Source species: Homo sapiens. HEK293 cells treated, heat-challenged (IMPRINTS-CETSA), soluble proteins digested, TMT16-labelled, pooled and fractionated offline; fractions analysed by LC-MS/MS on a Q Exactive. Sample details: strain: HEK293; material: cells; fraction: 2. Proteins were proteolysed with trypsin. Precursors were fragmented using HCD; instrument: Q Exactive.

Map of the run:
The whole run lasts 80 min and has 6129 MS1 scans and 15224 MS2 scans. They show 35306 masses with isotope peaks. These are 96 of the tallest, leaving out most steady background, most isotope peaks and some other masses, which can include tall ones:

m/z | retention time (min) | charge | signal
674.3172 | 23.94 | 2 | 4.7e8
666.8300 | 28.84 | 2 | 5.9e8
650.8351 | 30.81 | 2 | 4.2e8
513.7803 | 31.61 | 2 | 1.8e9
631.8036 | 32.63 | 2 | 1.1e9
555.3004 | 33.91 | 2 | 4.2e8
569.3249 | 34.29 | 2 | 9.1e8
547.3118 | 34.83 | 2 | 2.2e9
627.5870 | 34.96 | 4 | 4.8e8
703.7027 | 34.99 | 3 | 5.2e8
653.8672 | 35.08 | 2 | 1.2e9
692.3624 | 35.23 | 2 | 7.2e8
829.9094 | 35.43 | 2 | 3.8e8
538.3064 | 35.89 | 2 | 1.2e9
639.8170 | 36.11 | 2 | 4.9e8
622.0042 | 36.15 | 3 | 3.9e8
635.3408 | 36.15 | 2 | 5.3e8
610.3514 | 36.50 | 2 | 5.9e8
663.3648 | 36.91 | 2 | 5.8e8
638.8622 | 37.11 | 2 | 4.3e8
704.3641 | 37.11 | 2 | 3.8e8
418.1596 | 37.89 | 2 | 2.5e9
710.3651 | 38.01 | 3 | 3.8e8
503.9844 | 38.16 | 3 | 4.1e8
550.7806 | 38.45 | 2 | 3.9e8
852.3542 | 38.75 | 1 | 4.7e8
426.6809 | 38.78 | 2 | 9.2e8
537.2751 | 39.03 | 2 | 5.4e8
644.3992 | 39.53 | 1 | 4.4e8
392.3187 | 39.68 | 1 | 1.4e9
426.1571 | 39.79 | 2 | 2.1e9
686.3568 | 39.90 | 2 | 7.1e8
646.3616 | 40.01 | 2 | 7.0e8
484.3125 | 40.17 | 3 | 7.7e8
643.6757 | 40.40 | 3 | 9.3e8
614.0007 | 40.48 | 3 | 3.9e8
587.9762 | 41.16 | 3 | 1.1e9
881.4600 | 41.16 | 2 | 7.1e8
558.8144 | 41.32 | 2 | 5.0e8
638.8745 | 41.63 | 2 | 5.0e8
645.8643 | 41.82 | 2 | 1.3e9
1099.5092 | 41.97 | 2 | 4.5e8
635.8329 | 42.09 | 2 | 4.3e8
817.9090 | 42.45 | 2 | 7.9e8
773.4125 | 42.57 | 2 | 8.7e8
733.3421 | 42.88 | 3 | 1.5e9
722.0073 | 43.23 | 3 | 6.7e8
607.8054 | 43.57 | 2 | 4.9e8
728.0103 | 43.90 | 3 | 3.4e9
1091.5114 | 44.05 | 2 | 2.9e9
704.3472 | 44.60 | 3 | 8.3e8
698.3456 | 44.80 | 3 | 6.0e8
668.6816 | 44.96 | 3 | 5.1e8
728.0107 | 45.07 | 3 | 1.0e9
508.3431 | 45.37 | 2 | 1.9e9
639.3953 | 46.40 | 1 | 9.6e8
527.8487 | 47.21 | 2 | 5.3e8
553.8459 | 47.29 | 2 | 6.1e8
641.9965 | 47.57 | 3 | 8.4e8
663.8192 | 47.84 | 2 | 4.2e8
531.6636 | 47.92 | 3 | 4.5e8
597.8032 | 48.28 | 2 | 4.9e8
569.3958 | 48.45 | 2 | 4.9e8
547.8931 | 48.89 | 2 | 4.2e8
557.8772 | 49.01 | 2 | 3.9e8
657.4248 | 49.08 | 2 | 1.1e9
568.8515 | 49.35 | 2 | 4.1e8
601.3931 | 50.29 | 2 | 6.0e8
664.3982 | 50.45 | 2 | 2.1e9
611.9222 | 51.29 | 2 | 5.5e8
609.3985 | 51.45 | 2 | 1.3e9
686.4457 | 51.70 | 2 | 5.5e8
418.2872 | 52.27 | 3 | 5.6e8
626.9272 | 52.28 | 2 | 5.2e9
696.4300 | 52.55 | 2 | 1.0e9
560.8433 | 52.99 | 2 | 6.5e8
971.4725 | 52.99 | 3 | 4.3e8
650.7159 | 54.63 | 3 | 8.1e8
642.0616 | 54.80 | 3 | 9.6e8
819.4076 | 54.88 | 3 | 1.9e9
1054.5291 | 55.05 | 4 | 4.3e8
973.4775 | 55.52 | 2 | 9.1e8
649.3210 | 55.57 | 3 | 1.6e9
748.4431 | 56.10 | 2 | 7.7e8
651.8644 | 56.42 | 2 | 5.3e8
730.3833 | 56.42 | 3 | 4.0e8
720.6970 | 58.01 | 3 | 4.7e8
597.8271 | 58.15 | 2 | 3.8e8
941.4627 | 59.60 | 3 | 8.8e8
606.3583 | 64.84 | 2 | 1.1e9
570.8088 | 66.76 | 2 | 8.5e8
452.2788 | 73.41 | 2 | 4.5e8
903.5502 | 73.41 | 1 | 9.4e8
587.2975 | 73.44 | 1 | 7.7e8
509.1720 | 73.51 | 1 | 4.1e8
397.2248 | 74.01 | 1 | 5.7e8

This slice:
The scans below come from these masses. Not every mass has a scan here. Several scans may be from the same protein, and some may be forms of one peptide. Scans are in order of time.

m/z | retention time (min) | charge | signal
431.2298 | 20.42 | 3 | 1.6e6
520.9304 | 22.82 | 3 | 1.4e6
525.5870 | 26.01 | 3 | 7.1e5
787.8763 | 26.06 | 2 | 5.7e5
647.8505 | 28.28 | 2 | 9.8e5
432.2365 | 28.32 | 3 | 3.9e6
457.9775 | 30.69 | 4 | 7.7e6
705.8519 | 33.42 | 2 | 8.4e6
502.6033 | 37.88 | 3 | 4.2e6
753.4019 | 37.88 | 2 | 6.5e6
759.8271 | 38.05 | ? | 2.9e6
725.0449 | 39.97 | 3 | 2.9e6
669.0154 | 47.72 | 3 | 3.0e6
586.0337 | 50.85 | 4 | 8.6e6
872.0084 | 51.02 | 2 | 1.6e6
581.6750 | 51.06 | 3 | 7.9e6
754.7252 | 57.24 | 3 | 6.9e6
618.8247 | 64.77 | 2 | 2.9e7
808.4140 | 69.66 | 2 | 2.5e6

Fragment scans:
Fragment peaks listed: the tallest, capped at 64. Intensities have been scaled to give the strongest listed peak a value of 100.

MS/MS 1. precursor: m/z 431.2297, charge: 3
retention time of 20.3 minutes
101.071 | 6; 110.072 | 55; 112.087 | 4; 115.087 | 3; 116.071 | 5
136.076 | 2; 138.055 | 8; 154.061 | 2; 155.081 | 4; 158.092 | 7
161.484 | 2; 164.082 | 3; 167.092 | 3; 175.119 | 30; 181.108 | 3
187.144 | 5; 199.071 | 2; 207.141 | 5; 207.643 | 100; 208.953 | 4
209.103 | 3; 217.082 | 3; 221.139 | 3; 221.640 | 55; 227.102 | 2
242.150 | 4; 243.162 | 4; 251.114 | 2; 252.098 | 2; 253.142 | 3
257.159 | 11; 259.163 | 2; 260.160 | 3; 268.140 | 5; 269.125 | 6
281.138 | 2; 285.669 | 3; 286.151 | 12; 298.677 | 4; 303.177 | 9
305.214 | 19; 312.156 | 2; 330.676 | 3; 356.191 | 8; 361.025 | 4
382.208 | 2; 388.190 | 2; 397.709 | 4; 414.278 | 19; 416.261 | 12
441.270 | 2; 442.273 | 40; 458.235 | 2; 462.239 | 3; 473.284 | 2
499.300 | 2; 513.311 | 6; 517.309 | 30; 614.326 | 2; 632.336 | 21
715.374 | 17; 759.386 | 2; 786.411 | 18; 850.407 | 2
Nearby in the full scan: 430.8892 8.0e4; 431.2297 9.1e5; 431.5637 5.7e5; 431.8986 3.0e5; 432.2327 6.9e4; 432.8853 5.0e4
ID: [TMTpro]-HAM[Oxidation]DTLQR [0.99]
Source protein: Metastasis-associated protein MTA2 (MTA2, O94776)
Matched peaks: 110.072 (immonium H), 221.640 (b1^2+), 442.273 (b1), 517.309 (y4), 175.119 (y1), 632.336 (y5), 414.278 (a1), 305.214 (cleaved tag), 786.411 (y7-CH4SO), 715.374 (y6-CH4SO), 286.151 (y2-NH3), 416.261 (y3), 257.159 (b2^2+), 303.177 (y2), 158.092 (y1-NH3), 513.311 (b2), 101.071 (immonium Q), 112.087 (immonium R-NH3), 242.150 (LQ internal), 330.676 (b3^2+), 217.082 (DT internal), 199.071 (DT-H2O internal), 388.190 (b4^2+), 850.407 (y7), 614.326 (y5-H2O), 499.300 (y4-H2O)

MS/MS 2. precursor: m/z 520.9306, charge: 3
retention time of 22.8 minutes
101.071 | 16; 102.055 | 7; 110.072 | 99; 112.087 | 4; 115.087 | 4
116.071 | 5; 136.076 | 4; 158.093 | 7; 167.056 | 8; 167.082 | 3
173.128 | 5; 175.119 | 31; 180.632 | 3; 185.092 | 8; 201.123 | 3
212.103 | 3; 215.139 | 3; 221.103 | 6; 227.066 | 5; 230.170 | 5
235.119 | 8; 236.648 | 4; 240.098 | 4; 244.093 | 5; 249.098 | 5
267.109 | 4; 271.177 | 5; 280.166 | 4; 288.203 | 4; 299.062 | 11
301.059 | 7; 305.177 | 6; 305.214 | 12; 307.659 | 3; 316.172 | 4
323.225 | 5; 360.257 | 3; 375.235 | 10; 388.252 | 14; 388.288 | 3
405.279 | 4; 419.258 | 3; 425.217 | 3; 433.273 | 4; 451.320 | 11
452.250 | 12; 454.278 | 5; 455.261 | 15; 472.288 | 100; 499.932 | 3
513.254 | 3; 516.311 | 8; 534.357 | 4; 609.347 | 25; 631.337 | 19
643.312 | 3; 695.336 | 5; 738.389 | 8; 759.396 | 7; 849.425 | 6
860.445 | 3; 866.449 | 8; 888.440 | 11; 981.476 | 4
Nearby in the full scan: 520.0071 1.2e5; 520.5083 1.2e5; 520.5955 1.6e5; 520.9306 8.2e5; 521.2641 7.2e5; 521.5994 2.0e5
ID: [TMTpro]-M[Oxidation]QDQEHPSIR [0.99]
Source protein: Importin-5 (IPO5, O00410)
Matched peaks: 472.288 (y4), 110.072 (immonium H), 175.119 (y1), 609.347 (y5), 631.337 (b3-CH4SO), 101.071 (immonium Q), 455.261 (y4-NH3), 452.250 (b1), 305.214 (cleaved tag), 888.440 (b5-CH4SO), 375.235 (y3), 516.311 (b2-CH4SO), 866.449 (y7), 235.119 (HP internal), 738.389 (y6), 185.092 (PS internal), 102.055 (immonium E), 158.093 (y1-NH3), 759.396 (b4-CH4SO), 305.177 (y5^2+), 849.425 (y7-NH3), 454.278 (y4-H2O), 695.336 (b3), 173.128 (SI-CO internal), 271.177 (y2-NH3), 244.093 (QD internal), 249.098 (EH-H2O internal), 267.109 (EH internal), 288.203 (y2), 981.476 (y8), 112.087 (immonium R-NH3), 236.648 (y4^2+), 167.082 (PS-H2O internal), 201.123 (SI internal), 425.217 (y7-NH3^2+)

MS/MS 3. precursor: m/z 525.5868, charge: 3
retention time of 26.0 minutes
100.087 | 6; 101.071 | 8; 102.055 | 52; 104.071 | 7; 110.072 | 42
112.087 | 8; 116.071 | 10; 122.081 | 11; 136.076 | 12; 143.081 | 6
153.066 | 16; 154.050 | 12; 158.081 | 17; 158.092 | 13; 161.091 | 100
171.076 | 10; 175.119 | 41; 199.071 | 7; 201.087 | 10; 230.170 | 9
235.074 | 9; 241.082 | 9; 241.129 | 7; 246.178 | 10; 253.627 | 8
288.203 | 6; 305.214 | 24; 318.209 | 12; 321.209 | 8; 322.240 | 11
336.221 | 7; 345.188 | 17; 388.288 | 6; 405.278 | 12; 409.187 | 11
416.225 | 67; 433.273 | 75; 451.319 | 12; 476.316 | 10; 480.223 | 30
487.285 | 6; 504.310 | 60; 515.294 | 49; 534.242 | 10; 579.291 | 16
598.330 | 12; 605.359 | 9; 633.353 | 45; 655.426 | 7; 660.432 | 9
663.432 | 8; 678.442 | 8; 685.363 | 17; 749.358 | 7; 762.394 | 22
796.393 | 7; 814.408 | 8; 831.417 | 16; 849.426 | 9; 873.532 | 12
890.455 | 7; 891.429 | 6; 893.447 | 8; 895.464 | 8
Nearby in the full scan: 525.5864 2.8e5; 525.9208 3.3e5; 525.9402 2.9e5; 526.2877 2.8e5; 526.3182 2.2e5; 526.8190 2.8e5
ID: [TMTpro]-QAEESM[Oxidation]VASM[Oxidation]R [0.99]
Source protein: ADP-ribosylation factor GTPase-activating protein 2 (ARFGAP2, Q8N6H7)
Matched peaks: 433.273 (b1), 416.225 (y4-CH4SO), 504.310 (b2), 102.055 (immonium E), 515.294 (y5-CH4SO), 633.353 (b3), 175.119 (y1), 480.223 (y4), 305.214 (cleaved tag), 762.394 (b4), 345.188 (y3-CH4SO), 579.291 (y5), 831.417 (b5-H2O), 153.066 (y2-NH3^2+), 158.092 (y1-NH3), 405.278 (a1), 409.187 (y3), 476.316 (a2), 605.359 (a3), 849.426 (b5), 101.071 (immonium Q), 112.087 (immonium R-NH3), 749.358 (y7-CH4SO), 487.285 (b2-NH3)

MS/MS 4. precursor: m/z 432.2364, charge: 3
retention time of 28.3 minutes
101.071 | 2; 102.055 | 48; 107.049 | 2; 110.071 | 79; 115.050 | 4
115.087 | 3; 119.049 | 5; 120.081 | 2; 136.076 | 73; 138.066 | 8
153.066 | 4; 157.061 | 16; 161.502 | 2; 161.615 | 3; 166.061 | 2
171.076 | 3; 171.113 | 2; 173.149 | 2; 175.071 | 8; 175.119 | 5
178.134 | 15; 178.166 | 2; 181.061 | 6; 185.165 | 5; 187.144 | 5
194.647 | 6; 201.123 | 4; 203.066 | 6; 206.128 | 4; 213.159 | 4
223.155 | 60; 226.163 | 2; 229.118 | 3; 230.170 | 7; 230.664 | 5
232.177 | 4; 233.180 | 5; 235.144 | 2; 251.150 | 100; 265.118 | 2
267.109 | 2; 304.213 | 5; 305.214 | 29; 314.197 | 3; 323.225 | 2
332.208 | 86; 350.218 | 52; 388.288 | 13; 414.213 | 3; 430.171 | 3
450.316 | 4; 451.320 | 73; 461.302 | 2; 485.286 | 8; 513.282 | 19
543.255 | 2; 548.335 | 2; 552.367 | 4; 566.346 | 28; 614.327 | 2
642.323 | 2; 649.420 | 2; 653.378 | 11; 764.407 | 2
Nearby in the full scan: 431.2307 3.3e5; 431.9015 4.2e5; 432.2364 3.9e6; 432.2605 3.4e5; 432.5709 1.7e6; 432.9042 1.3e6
ID: HLVYESDK[TMTpro] [0.99]
Source protein: Reticulocalbin-1 (RCN1, Q15293)
Matched peaks: 251.150 (b2), 332.208 (b3-H2O), 110.071 (immonium H), 451.320 (y1), 136.076 (immonium Y), 223.155 (a2), 350.218 (b3), 102.055 (immonium E), 305.214 (cleaved tag), 566.346 (y2), 513.282 (b4), 653.378 (y3), 485.286 (a4), 175.071 (SD-CO internal), 203.066 (SD internal), 185.165 (LV-CO internal), 213.159 (LV internal), 642.323 (b5), 548.335 (y2-H2O), 226.163 (y1^2+), 764.407 (y4-H2O), 614.327 (a5)

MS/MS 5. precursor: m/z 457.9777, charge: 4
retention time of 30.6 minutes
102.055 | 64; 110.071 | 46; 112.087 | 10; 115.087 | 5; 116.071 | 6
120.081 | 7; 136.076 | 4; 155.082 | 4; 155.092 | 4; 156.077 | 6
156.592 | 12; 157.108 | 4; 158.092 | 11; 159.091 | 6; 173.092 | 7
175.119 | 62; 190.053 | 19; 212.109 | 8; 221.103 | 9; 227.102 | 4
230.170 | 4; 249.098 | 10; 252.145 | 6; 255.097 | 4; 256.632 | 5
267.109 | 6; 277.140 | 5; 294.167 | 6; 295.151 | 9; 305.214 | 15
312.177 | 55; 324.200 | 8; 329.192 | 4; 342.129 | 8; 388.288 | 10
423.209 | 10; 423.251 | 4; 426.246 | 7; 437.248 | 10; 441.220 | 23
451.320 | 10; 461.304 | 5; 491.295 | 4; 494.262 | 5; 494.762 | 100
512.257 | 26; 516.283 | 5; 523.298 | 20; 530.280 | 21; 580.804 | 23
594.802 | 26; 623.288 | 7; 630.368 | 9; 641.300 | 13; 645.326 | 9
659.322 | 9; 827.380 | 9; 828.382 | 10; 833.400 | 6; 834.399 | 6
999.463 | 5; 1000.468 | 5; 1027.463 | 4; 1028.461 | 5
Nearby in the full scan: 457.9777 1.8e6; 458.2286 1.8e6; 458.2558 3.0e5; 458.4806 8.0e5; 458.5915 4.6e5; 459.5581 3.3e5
ID: [TMTpro]-WRPEDAEEAEHR [0.99]
Source protein: Histone RNA hairpin-binding protein (SLBP, Q14493)
Matched peaks: 494.762 (b5^2+), 102.055 (immonium E), 175.119 (y1), 312.177 (y2), 110.071 (immonium H), 594.802 (b7^2+), 512.257 (y4), 441.220 (y3), 530.280 (b6^2+), 305.214 (cleaved tag), 641.300 (y5), 156.592 (y2^2+), 158.092 (y1-NH3), 437.248 (b4^2+), 249.098 (EH-H2O internal), 112.087 (immonium R-NH3), 423.209 (y3-H2O), 659.322 (b8^2+), 295.151 (y2-NH3), 630.368 (b2-NH3), 342.129 (PED internal), 212.109 (y3-H2O^2+), 324.200 (b2^2+), 623.288 (y5-H2O), 267.109 (EH internal), 294.167 (y2-H2O), 159.091 (immonium W), 256.632 (y4^2+), 227.102 (PE internal), 157.108 (y1-H2O), 491.295 (b1)

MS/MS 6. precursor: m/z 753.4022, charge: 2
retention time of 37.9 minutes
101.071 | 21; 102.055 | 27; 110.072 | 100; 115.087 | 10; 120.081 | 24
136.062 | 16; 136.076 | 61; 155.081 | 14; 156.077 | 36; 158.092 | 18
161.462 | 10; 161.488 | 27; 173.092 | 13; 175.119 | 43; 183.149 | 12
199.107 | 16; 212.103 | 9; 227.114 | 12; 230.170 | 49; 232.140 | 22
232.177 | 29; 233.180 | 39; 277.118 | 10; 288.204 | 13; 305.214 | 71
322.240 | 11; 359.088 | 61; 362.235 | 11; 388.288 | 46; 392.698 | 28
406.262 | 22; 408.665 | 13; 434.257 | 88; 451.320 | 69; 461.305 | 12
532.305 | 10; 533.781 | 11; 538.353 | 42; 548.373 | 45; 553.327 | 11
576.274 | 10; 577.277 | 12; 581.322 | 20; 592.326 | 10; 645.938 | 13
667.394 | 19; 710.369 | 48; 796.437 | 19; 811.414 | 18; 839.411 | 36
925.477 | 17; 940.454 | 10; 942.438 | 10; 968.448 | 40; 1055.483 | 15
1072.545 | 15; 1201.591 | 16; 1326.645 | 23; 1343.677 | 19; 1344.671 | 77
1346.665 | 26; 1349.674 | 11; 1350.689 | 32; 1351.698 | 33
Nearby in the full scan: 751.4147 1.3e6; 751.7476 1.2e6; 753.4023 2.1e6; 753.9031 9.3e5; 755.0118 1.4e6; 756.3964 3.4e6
ID: [TMTpro]-EFEEESK[TMTpro] [0.99]
Source protein: Metastasis-associated protein MTA2 (MTA2, O94776)
Matched peaks: 434.257 (b1), 305.214 (cleaved tag), 451.320 (y1), 710.369 (b3), 538.353 (y2), 968.448 (b5), 839.411 (b4), 102.055 (immonium E), 120.081 (immonium F), 406.262 (a1), 581.322 (b2), 796.437 (y4), 667.394 (y3), 811.414 (a4), 925.477 (y5), 1055.483 (b6), 1072.545 (y6), 553.327 (a2), 940.454 (a5)

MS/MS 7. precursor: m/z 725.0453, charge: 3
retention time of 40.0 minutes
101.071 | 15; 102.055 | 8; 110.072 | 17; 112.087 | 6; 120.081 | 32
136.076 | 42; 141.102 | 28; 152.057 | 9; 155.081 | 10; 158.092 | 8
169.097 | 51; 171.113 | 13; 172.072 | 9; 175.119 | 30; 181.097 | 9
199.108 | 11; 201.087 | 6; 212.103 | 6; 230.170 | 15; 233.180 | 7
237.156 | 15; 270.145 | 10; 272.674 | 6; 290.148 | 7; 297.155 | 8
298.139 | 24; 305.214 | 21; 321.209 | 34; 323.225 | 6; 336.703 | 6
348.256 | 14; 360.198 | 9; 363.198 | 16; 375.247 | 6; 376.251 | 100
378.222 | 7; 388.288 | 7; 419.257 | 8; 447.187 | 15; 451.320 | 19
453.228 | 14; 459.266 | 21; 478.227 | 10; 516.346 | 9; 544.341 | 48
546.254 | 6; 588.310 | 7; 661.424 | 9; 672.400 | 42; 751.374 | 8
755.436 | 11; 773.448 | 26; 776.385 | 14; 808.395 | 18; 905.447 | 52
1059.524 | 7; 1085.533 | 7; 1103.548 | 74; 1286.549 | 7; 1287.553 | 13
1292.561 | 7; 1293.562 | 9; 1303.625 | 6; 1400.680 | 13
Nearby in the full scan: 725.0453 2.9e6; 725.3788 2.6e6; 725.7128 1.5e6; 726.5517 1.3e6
ID: [TMTpro]-APAQTPAEPTPGYEVGQR [0.99]
Source protein: Tuberin (TSC2, P49815)
Matched peaks: 376.251 (b1), 1103.548 (y10), 905.447 (y8), 169.097 (PA internal), 544.341 (b3), 136.076 (immonium Y), 672.400 (b4), 175.119 (y1), 141.102 (PA-CO internal), 773.448 (b5), 298.139 (PAE internal), 459.266 (y4), 305.214 (cleaved tag), 808.395 (y7), 101.071 (immonium Q), 447.187 (PGYE internal), 348.256 (a1), 453.228 (y8^2+), 171.113 (TP-CO internal), 1400.680 (y13), 199.108 (TP internal), 755.436 (b5-H2O), 270.145 (TPA internal), 155.081 (PG internal), 181.097 (TP-H2O internal), 360.198 (y3), 516.346 (a3), 297.155 (PAQ internal), 751.374 (y6), 102.055 (immonium E), 158.092 (y1-NH3), 1085.533 (y10-H2O), 588.310 (y5), 112.087 (immonium R-NH3), 201.087 (AE internal), 546.254 (PGYEV internal), 1303.625 (y12)

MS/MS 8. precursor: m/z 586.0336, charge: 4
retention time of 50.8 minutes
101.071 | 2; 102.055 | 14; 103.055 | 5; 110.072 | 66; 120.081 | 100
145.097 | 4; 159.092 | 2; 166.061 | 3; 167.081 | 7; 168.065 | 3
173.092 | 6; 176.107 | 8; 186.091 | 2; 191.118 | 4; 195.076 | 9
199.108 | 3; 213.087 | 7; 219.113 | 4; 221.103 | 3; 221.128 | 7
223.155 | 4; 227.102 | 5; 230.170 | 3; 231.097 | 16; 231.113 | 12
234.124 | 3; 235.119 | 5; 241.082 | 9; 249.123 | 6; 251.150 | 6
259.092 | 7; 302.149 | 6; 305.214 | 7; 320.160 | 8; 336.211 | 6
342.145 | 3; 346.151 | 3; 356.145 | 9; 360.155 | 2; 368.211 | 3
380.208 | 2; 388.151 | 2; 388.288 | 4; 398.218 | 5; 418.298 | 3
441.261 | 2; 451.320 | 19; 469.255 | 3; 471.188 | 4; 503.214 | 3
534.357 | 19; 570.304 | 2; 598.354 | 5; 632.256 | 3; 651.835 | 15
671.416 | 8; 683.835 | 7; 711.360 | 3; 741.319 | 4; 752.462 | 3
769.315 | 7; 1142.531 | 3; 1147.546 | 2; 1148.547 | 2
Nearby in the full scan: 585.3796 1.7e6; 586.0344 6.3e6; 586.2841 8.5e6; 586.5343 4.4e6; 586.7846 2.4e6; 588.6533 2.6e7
ID: EEFTAFLHPEEFEHM[Oxidation]K[TMTpro] [0.70]; other [0.30]
Source protein: Reticulocalbin-1 (RCN1, Q15293), if the peptide is right
Matched peaks: 120.081 (immonium F), 110.072 (immonium H), 534.357 (y2-CH4SO), 451.320 (y1), 231.097 (a2), 651.835 (y8-CH4SO^2+), 102.055 (a1), 231.113 (FT-H2O internal), 356.145 (PEE internal), 241.082 (b2-H2O), 671.416 (y3-CH4SO), 320.160 (FTA internal), 683.835 (y8^2+), 305.214 (cleaved tag), 259.092 (b2), 769.315 (PEEFEH internal), 221.128 (FT-CO internal), 336.211 (y3-CH4SO^2+), 173.092 (TA internal), 251.150 (LH internal), 302.149 (FTA-H2O internal), 249.123 (FT internal), 398.218 (FLH internal), 227.102 (PE internal), 235.119 (HP internal), 598.354 (y2), 145.097 (TA-CO internal), 191.118 (AF-CO internal), 219.113 (AF internal), 223.155 (LH-CO internal), 368.211 (y3^2+), 632.256 (PEEFE internal), 199.108 (PE-CO internal), 503.214 (PEEF internal), 469.255 (AFLH internal), 388.151 (b3-H2O)

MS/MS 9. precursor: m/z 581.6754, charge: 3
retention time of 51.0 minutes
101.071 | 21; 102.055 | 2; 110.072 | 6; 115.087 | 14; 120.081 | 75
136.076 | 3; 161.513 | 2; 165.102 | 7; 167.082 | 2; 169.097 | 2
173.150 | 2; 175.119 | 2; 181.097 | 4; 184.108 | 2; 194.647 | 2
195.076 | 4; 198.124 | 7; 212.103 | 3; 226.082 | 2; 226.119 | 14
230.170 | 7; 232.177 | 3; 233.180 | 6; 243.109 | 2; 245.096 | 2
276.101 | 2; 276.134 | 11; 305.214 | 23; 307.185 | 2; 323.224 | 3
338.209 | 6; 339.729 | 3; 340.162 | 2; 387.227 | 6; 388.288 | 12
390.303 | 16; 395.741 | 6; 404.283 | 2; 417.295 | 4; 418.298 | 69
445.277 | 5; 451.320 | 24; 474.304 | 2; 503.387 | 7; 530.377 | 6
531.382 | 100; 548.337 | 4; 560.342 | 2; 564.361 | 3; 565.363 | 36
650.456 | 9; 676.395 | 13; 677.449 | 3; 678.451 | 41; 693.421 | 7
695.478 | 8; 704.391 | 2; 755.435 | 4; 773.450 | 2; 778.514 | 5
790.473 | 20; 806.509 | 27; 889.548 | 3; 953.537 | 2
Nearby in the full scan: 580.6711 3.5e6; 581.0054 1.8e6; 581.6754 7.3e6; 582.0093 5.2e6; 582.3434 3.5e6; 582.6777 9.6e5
ID: [TMTpro]-LIFQM[Oxidation]PQNK[TMTpro] [0.99]
Source protein: Ras GTPase-activating-like protein IQGAP1 (IQGAP1, P46940) (or a close relative)
Matched peaks: 531.382 (b2), 120.081 (immonium F), 418.298 (b1), 678.451 (b3), 565.363 (y2), 806.509 (b4), 451.320 (y1), 305.214 (cleaved tag), 101.071 (immonium Q), 790.473 (y4), 390.303 (a1), 226.119 (PQ internal), 676.395 (y3-NH3), 276.134 (FQ internal), 650.456 (a3), 693.421 (y3), 503.387 (a2), 198.124 (PQ-CO internal), 387.227 (y4-NH3^2+), 395.741 (y4^2+), 778.514 (a4), 548.337 (y2-NH3), 889.548 (b5-CH4SO), 340.162 (PQN internal), 773.450 (y4-NH3), 276.101 (QM[Oxidation] internal), 245.096 (M[Oxidation]P internal), 243.109 (QN internal), 953.537 (b5), 560.342 (p-CH4SO^3+)

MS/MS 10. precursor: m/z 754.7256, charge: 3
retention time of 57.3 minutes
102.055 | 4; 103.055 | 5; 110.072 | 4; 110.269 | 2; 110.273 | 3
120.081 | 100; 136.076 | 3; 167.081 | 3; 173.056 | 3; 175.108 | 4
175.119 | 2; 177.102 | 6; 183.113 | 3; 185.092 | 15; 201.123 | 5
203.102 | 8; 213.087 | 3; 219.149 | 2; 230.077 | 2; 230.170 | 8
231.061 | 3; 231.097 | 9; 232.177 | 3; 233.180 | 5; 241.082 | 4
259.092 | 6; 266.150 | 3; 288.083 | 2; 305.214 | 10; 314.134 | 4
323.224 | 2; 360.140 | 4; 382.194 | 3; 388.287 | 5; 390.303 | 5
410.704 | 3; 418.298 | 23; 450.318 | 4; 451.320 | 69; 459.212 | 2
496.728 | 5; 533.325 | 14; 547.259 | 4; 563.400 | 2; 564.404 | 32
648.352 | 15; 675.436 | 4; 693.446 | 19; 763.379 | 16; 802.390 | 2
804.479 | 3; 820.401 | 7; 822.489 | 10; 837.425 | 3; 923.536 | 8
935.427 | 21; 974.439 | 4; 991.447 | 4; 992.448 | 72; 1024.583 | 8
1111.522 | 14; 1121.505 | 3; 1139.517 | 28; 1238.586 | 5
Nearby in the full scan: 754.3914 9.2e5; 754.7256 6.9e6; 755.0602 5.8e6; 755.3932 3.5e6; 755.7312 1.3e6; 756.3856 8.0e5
ID: [TMTpro]-IDN[Deamidated]DGDGFVTTEELK[TMTpro] [0.99]
Source protein: Reticulocalbin-1 (RCN1, Q15293)
Matched peaks: 120.081 (immonium F), 992.448 (b7), 451.320 (y1), 564.404 (y2), 1139.517 (b8), 418.298 (b1), 935.427 (b6), 693.446 (y3), 763.379 (b4), 648.352 (b3), 185.092 (TT-H2O internal), 1111.522 (a8), 533.325 (b2), 822.489 (y4), 305.214 (cleaved tag), 231.097 (TE internal), 1024.583 (y6), 203.102 (TT internal), 923.536 (y5), 820.401 (b5), 259.092 (EE internal), 1238.586 (b9), 201.123 (VT internal), 390.303 (a1), 360.140 (TEE internal), 974.439 (b7-H2O), 102.055 (immonium E), 241.082 (EE-H2O internal), 175.108 (TT-CO internal), 675.436 (y3-H2O), 804.479 (y4-H2O), 183.113 (VT-H2O internal), 213.087 (TE-H2O internal), 173.056 (DG internal), 231.061 (DN[Deamidated] internal), 1121.505 (b8-H2O), 288.083 (N[Deamidated]DG internal), 802.390 (b5-H2O), 230.077 (GDG internal)

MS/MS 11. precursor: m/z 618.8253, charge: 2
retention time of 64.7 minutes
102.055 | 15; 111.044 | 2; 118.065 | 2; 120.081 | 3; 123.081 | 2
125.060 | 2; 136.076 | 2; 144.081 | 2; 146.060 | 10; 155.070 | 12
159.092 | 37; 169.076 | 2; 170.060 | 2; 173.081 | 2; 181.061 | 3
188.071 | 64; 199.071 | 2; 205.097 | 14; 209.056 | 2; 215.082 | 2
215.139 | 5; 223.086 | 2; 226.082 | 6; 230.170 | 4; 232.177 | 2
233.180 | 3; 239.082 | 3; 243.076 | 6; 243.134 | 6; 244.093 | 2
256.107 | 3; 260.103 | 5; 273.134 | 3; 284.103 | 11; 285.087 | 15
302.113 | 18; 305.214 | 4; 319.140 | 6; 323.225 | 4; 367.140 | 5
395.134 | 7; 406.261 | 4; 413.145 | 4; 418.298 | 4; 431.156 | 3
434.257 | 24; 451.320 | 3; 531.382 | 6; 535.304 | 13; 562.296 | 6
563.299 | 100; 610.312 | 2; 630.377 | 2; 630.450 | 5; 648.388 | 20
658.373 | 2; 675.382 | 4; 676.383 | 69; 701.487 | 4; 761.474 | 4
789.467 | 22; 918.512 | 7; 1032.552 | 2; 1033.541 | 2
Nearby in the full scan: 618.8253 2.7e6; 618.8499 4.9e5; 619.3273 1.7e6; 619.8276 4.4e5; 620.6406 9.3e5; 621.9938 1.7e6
ID: [TMTpro]-EEILENW [0.99]
Source protein: Reticulocalbin-1 (RCN1, Q15293)
Matched peaks: 563.299 (b2), 676.383 (b3), 159.092 (immonium W), 434.257 (b1), 789.467 (b4), 648.388 (a3), 302.113 (y2-NH3), 102.055 (immonium E), 205.097 (y1), 535.304 (a2), 918.512 (b5), 226.082 (EN-H2O internal), 319.140 (y2), 243.134 (EI internal), 215.139 (EI-CO internal), 305.214 (cleaved tag), 761.474 (a4), 406.261 (a1), 431.156 (y3-NH3), 610.312 (p-NH3^2+), 658.373 (b3-H2O), 244.093 (EN internal), 1032.552 (b6)

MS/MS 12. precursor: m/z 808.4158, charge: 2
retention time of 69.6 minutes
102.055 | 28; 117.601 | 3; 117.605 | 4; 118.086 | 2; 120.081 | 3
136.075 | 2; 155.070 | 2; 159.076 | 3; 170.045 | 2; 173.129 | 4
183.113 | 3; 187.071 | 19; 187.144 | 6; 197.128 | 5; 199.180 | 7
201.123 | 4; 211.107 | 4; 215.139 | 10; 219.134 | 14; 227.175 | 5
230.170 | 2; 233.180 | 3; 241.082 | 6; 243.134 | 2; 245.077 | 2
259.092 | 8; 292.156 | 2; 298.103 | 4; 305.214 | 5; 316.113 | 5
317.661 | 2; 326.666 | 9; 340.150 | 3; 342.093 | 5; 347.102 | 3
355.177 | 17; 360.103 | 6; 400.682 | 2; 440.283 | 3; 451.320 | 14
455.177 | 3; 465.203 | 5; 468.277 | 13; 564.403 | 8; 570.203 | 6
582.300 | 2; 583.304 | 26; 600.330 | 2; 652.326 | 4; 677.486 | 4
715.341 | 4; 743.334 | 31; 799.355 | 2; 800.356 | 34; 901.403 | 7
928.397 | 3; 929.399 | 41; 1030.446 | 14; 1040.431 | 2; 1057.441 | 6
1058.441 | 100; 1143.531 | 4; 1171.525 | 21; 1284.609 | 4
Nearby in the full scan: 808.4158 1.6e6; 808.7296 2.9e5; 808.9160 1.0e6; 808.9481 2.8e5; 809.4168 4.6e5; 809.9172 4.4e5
ID: [TMTpro]-YDC[Carbamidomethyl]GEEILITV [0.99]
Source protein: Eukaryotic translation initiation factor 5A-1 (EIF5A, P63241) (or a close relative)
Matched peaks: 1058.441 (b6), 929.399 (b5), 800.356 (b4), 743.334 (b3), 102.055 (immonium E), 583.304 (b2), 1171.525 (b7), 187.071 (GE internal), 219.134 (y2), 1030.446 (a6), 468.277 (b1), 215.139 (IT internal), 259.092 (EE internal), 199.180 (IL-CO internal), 901.403 (a5), 241.082 (EE-H2O internal), 187.144 (IT-CO internal), 316.113 (GEE internal), 305.214 (cleaved tag), 227.175 (IL internal), 197.128 (IT-H2O internal), 715.341 (a3), 298.103 (GEE-H2O internal), 1143.531 (a7), 201.123 (y2-H2O), 1284.609 (b8), 347.102 (C[Carbamidomethyl]GE internal), 440.283 (a1), 159.076 (GE-CO internal), 118.086 (y1), 1040.431 (b6-H2O), 136.075 (immonium Y), 243.134 (EI internal)

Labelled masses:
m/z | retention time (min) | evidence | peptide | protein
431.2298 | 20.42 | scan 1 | [TMTpro]-HAM[Oxidation]DTLQR | MTA2
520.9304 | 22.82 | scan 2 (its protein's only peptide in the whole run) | [TMTpro]-M[Oxidation]QDQEHPSIR | IPO5 (rests on one peptide)
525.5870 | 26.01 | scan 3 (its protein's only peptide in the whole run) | [TMTpro]-QAEESM[Oxidation]VASM[Oxidation]R | ARFGAP2 (rests on one peptide)
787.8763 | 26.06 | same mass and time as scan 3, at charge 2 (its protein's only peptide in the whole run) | [TMTpro]-QAEESM[Oxidation]VASM[Oxidation]R | ARFGAP2 (rests on one peptide)
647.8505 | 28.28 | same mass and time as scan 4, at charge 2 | HLVYESDK[TMTpro] | RCN1
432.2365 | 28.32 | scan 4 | HLVYESDK[TMTpro] | RCN1
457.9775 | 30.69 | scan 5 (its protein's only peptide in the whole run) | [TMTpro]-WRPEDAEEAEHR | SLBP (rests on one peptide)
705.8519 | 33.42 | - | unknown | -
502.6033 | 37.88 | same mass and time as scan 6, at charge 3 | [TMTpro]-EFEEESK[TMTpro] | MTA2
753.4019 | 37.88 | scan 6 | [TMTpro]-EFEEESK[TMTpro] | MTA2
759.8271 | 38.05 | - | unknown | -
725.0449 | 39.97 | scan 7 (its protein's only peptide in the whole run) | [TMTpro]-APAQTPAEPTPGYEVGQR | TSC2 (rests on one peptide)
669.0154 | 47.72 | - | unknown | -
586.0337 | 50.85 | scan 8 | EEFTAFLHPEEFEHM[Oxidation]K[TMTpro] (uncertain) | RCN1, if the peptide is right
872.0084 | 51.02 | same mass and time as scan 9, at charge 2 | [TMTpro]-LIFQM[Oxidation]PQNK[TMTpro] | IQGAP1 (or a close relative)
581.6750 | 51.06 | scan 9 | [TMTpro]-LIFQM[Oxidation]PQNK[TMTpro] | IQGAP1 (or a close relative)
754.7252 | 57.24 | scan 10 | [TMTpro]-IDN[Deamidated]DGDGFVTTEELK[TMTpro] | RCN1
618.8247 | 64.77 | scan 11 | [TMTpro]-EEILENW | RCN1
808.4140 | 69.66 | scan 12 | [TMTpro]-YDC[Carbamidomethyl]GEEILITV | EIF5A (or a close relative)

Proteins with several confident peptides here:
- Scans 1 and 6: 2 peptides of Metastasis-associated protein MTA2 (MTA2, O94776). These scans cover residues 65-71 and 233-240 of its 668 residues.
- Scans 4, 10 and 11: 3 peptides of Reticulocalbin-1 (RCN1, Q15293). These scans cover residues 91-105, 287-294 and 303-309 of its 331 residues. Scan 8 may belong here too.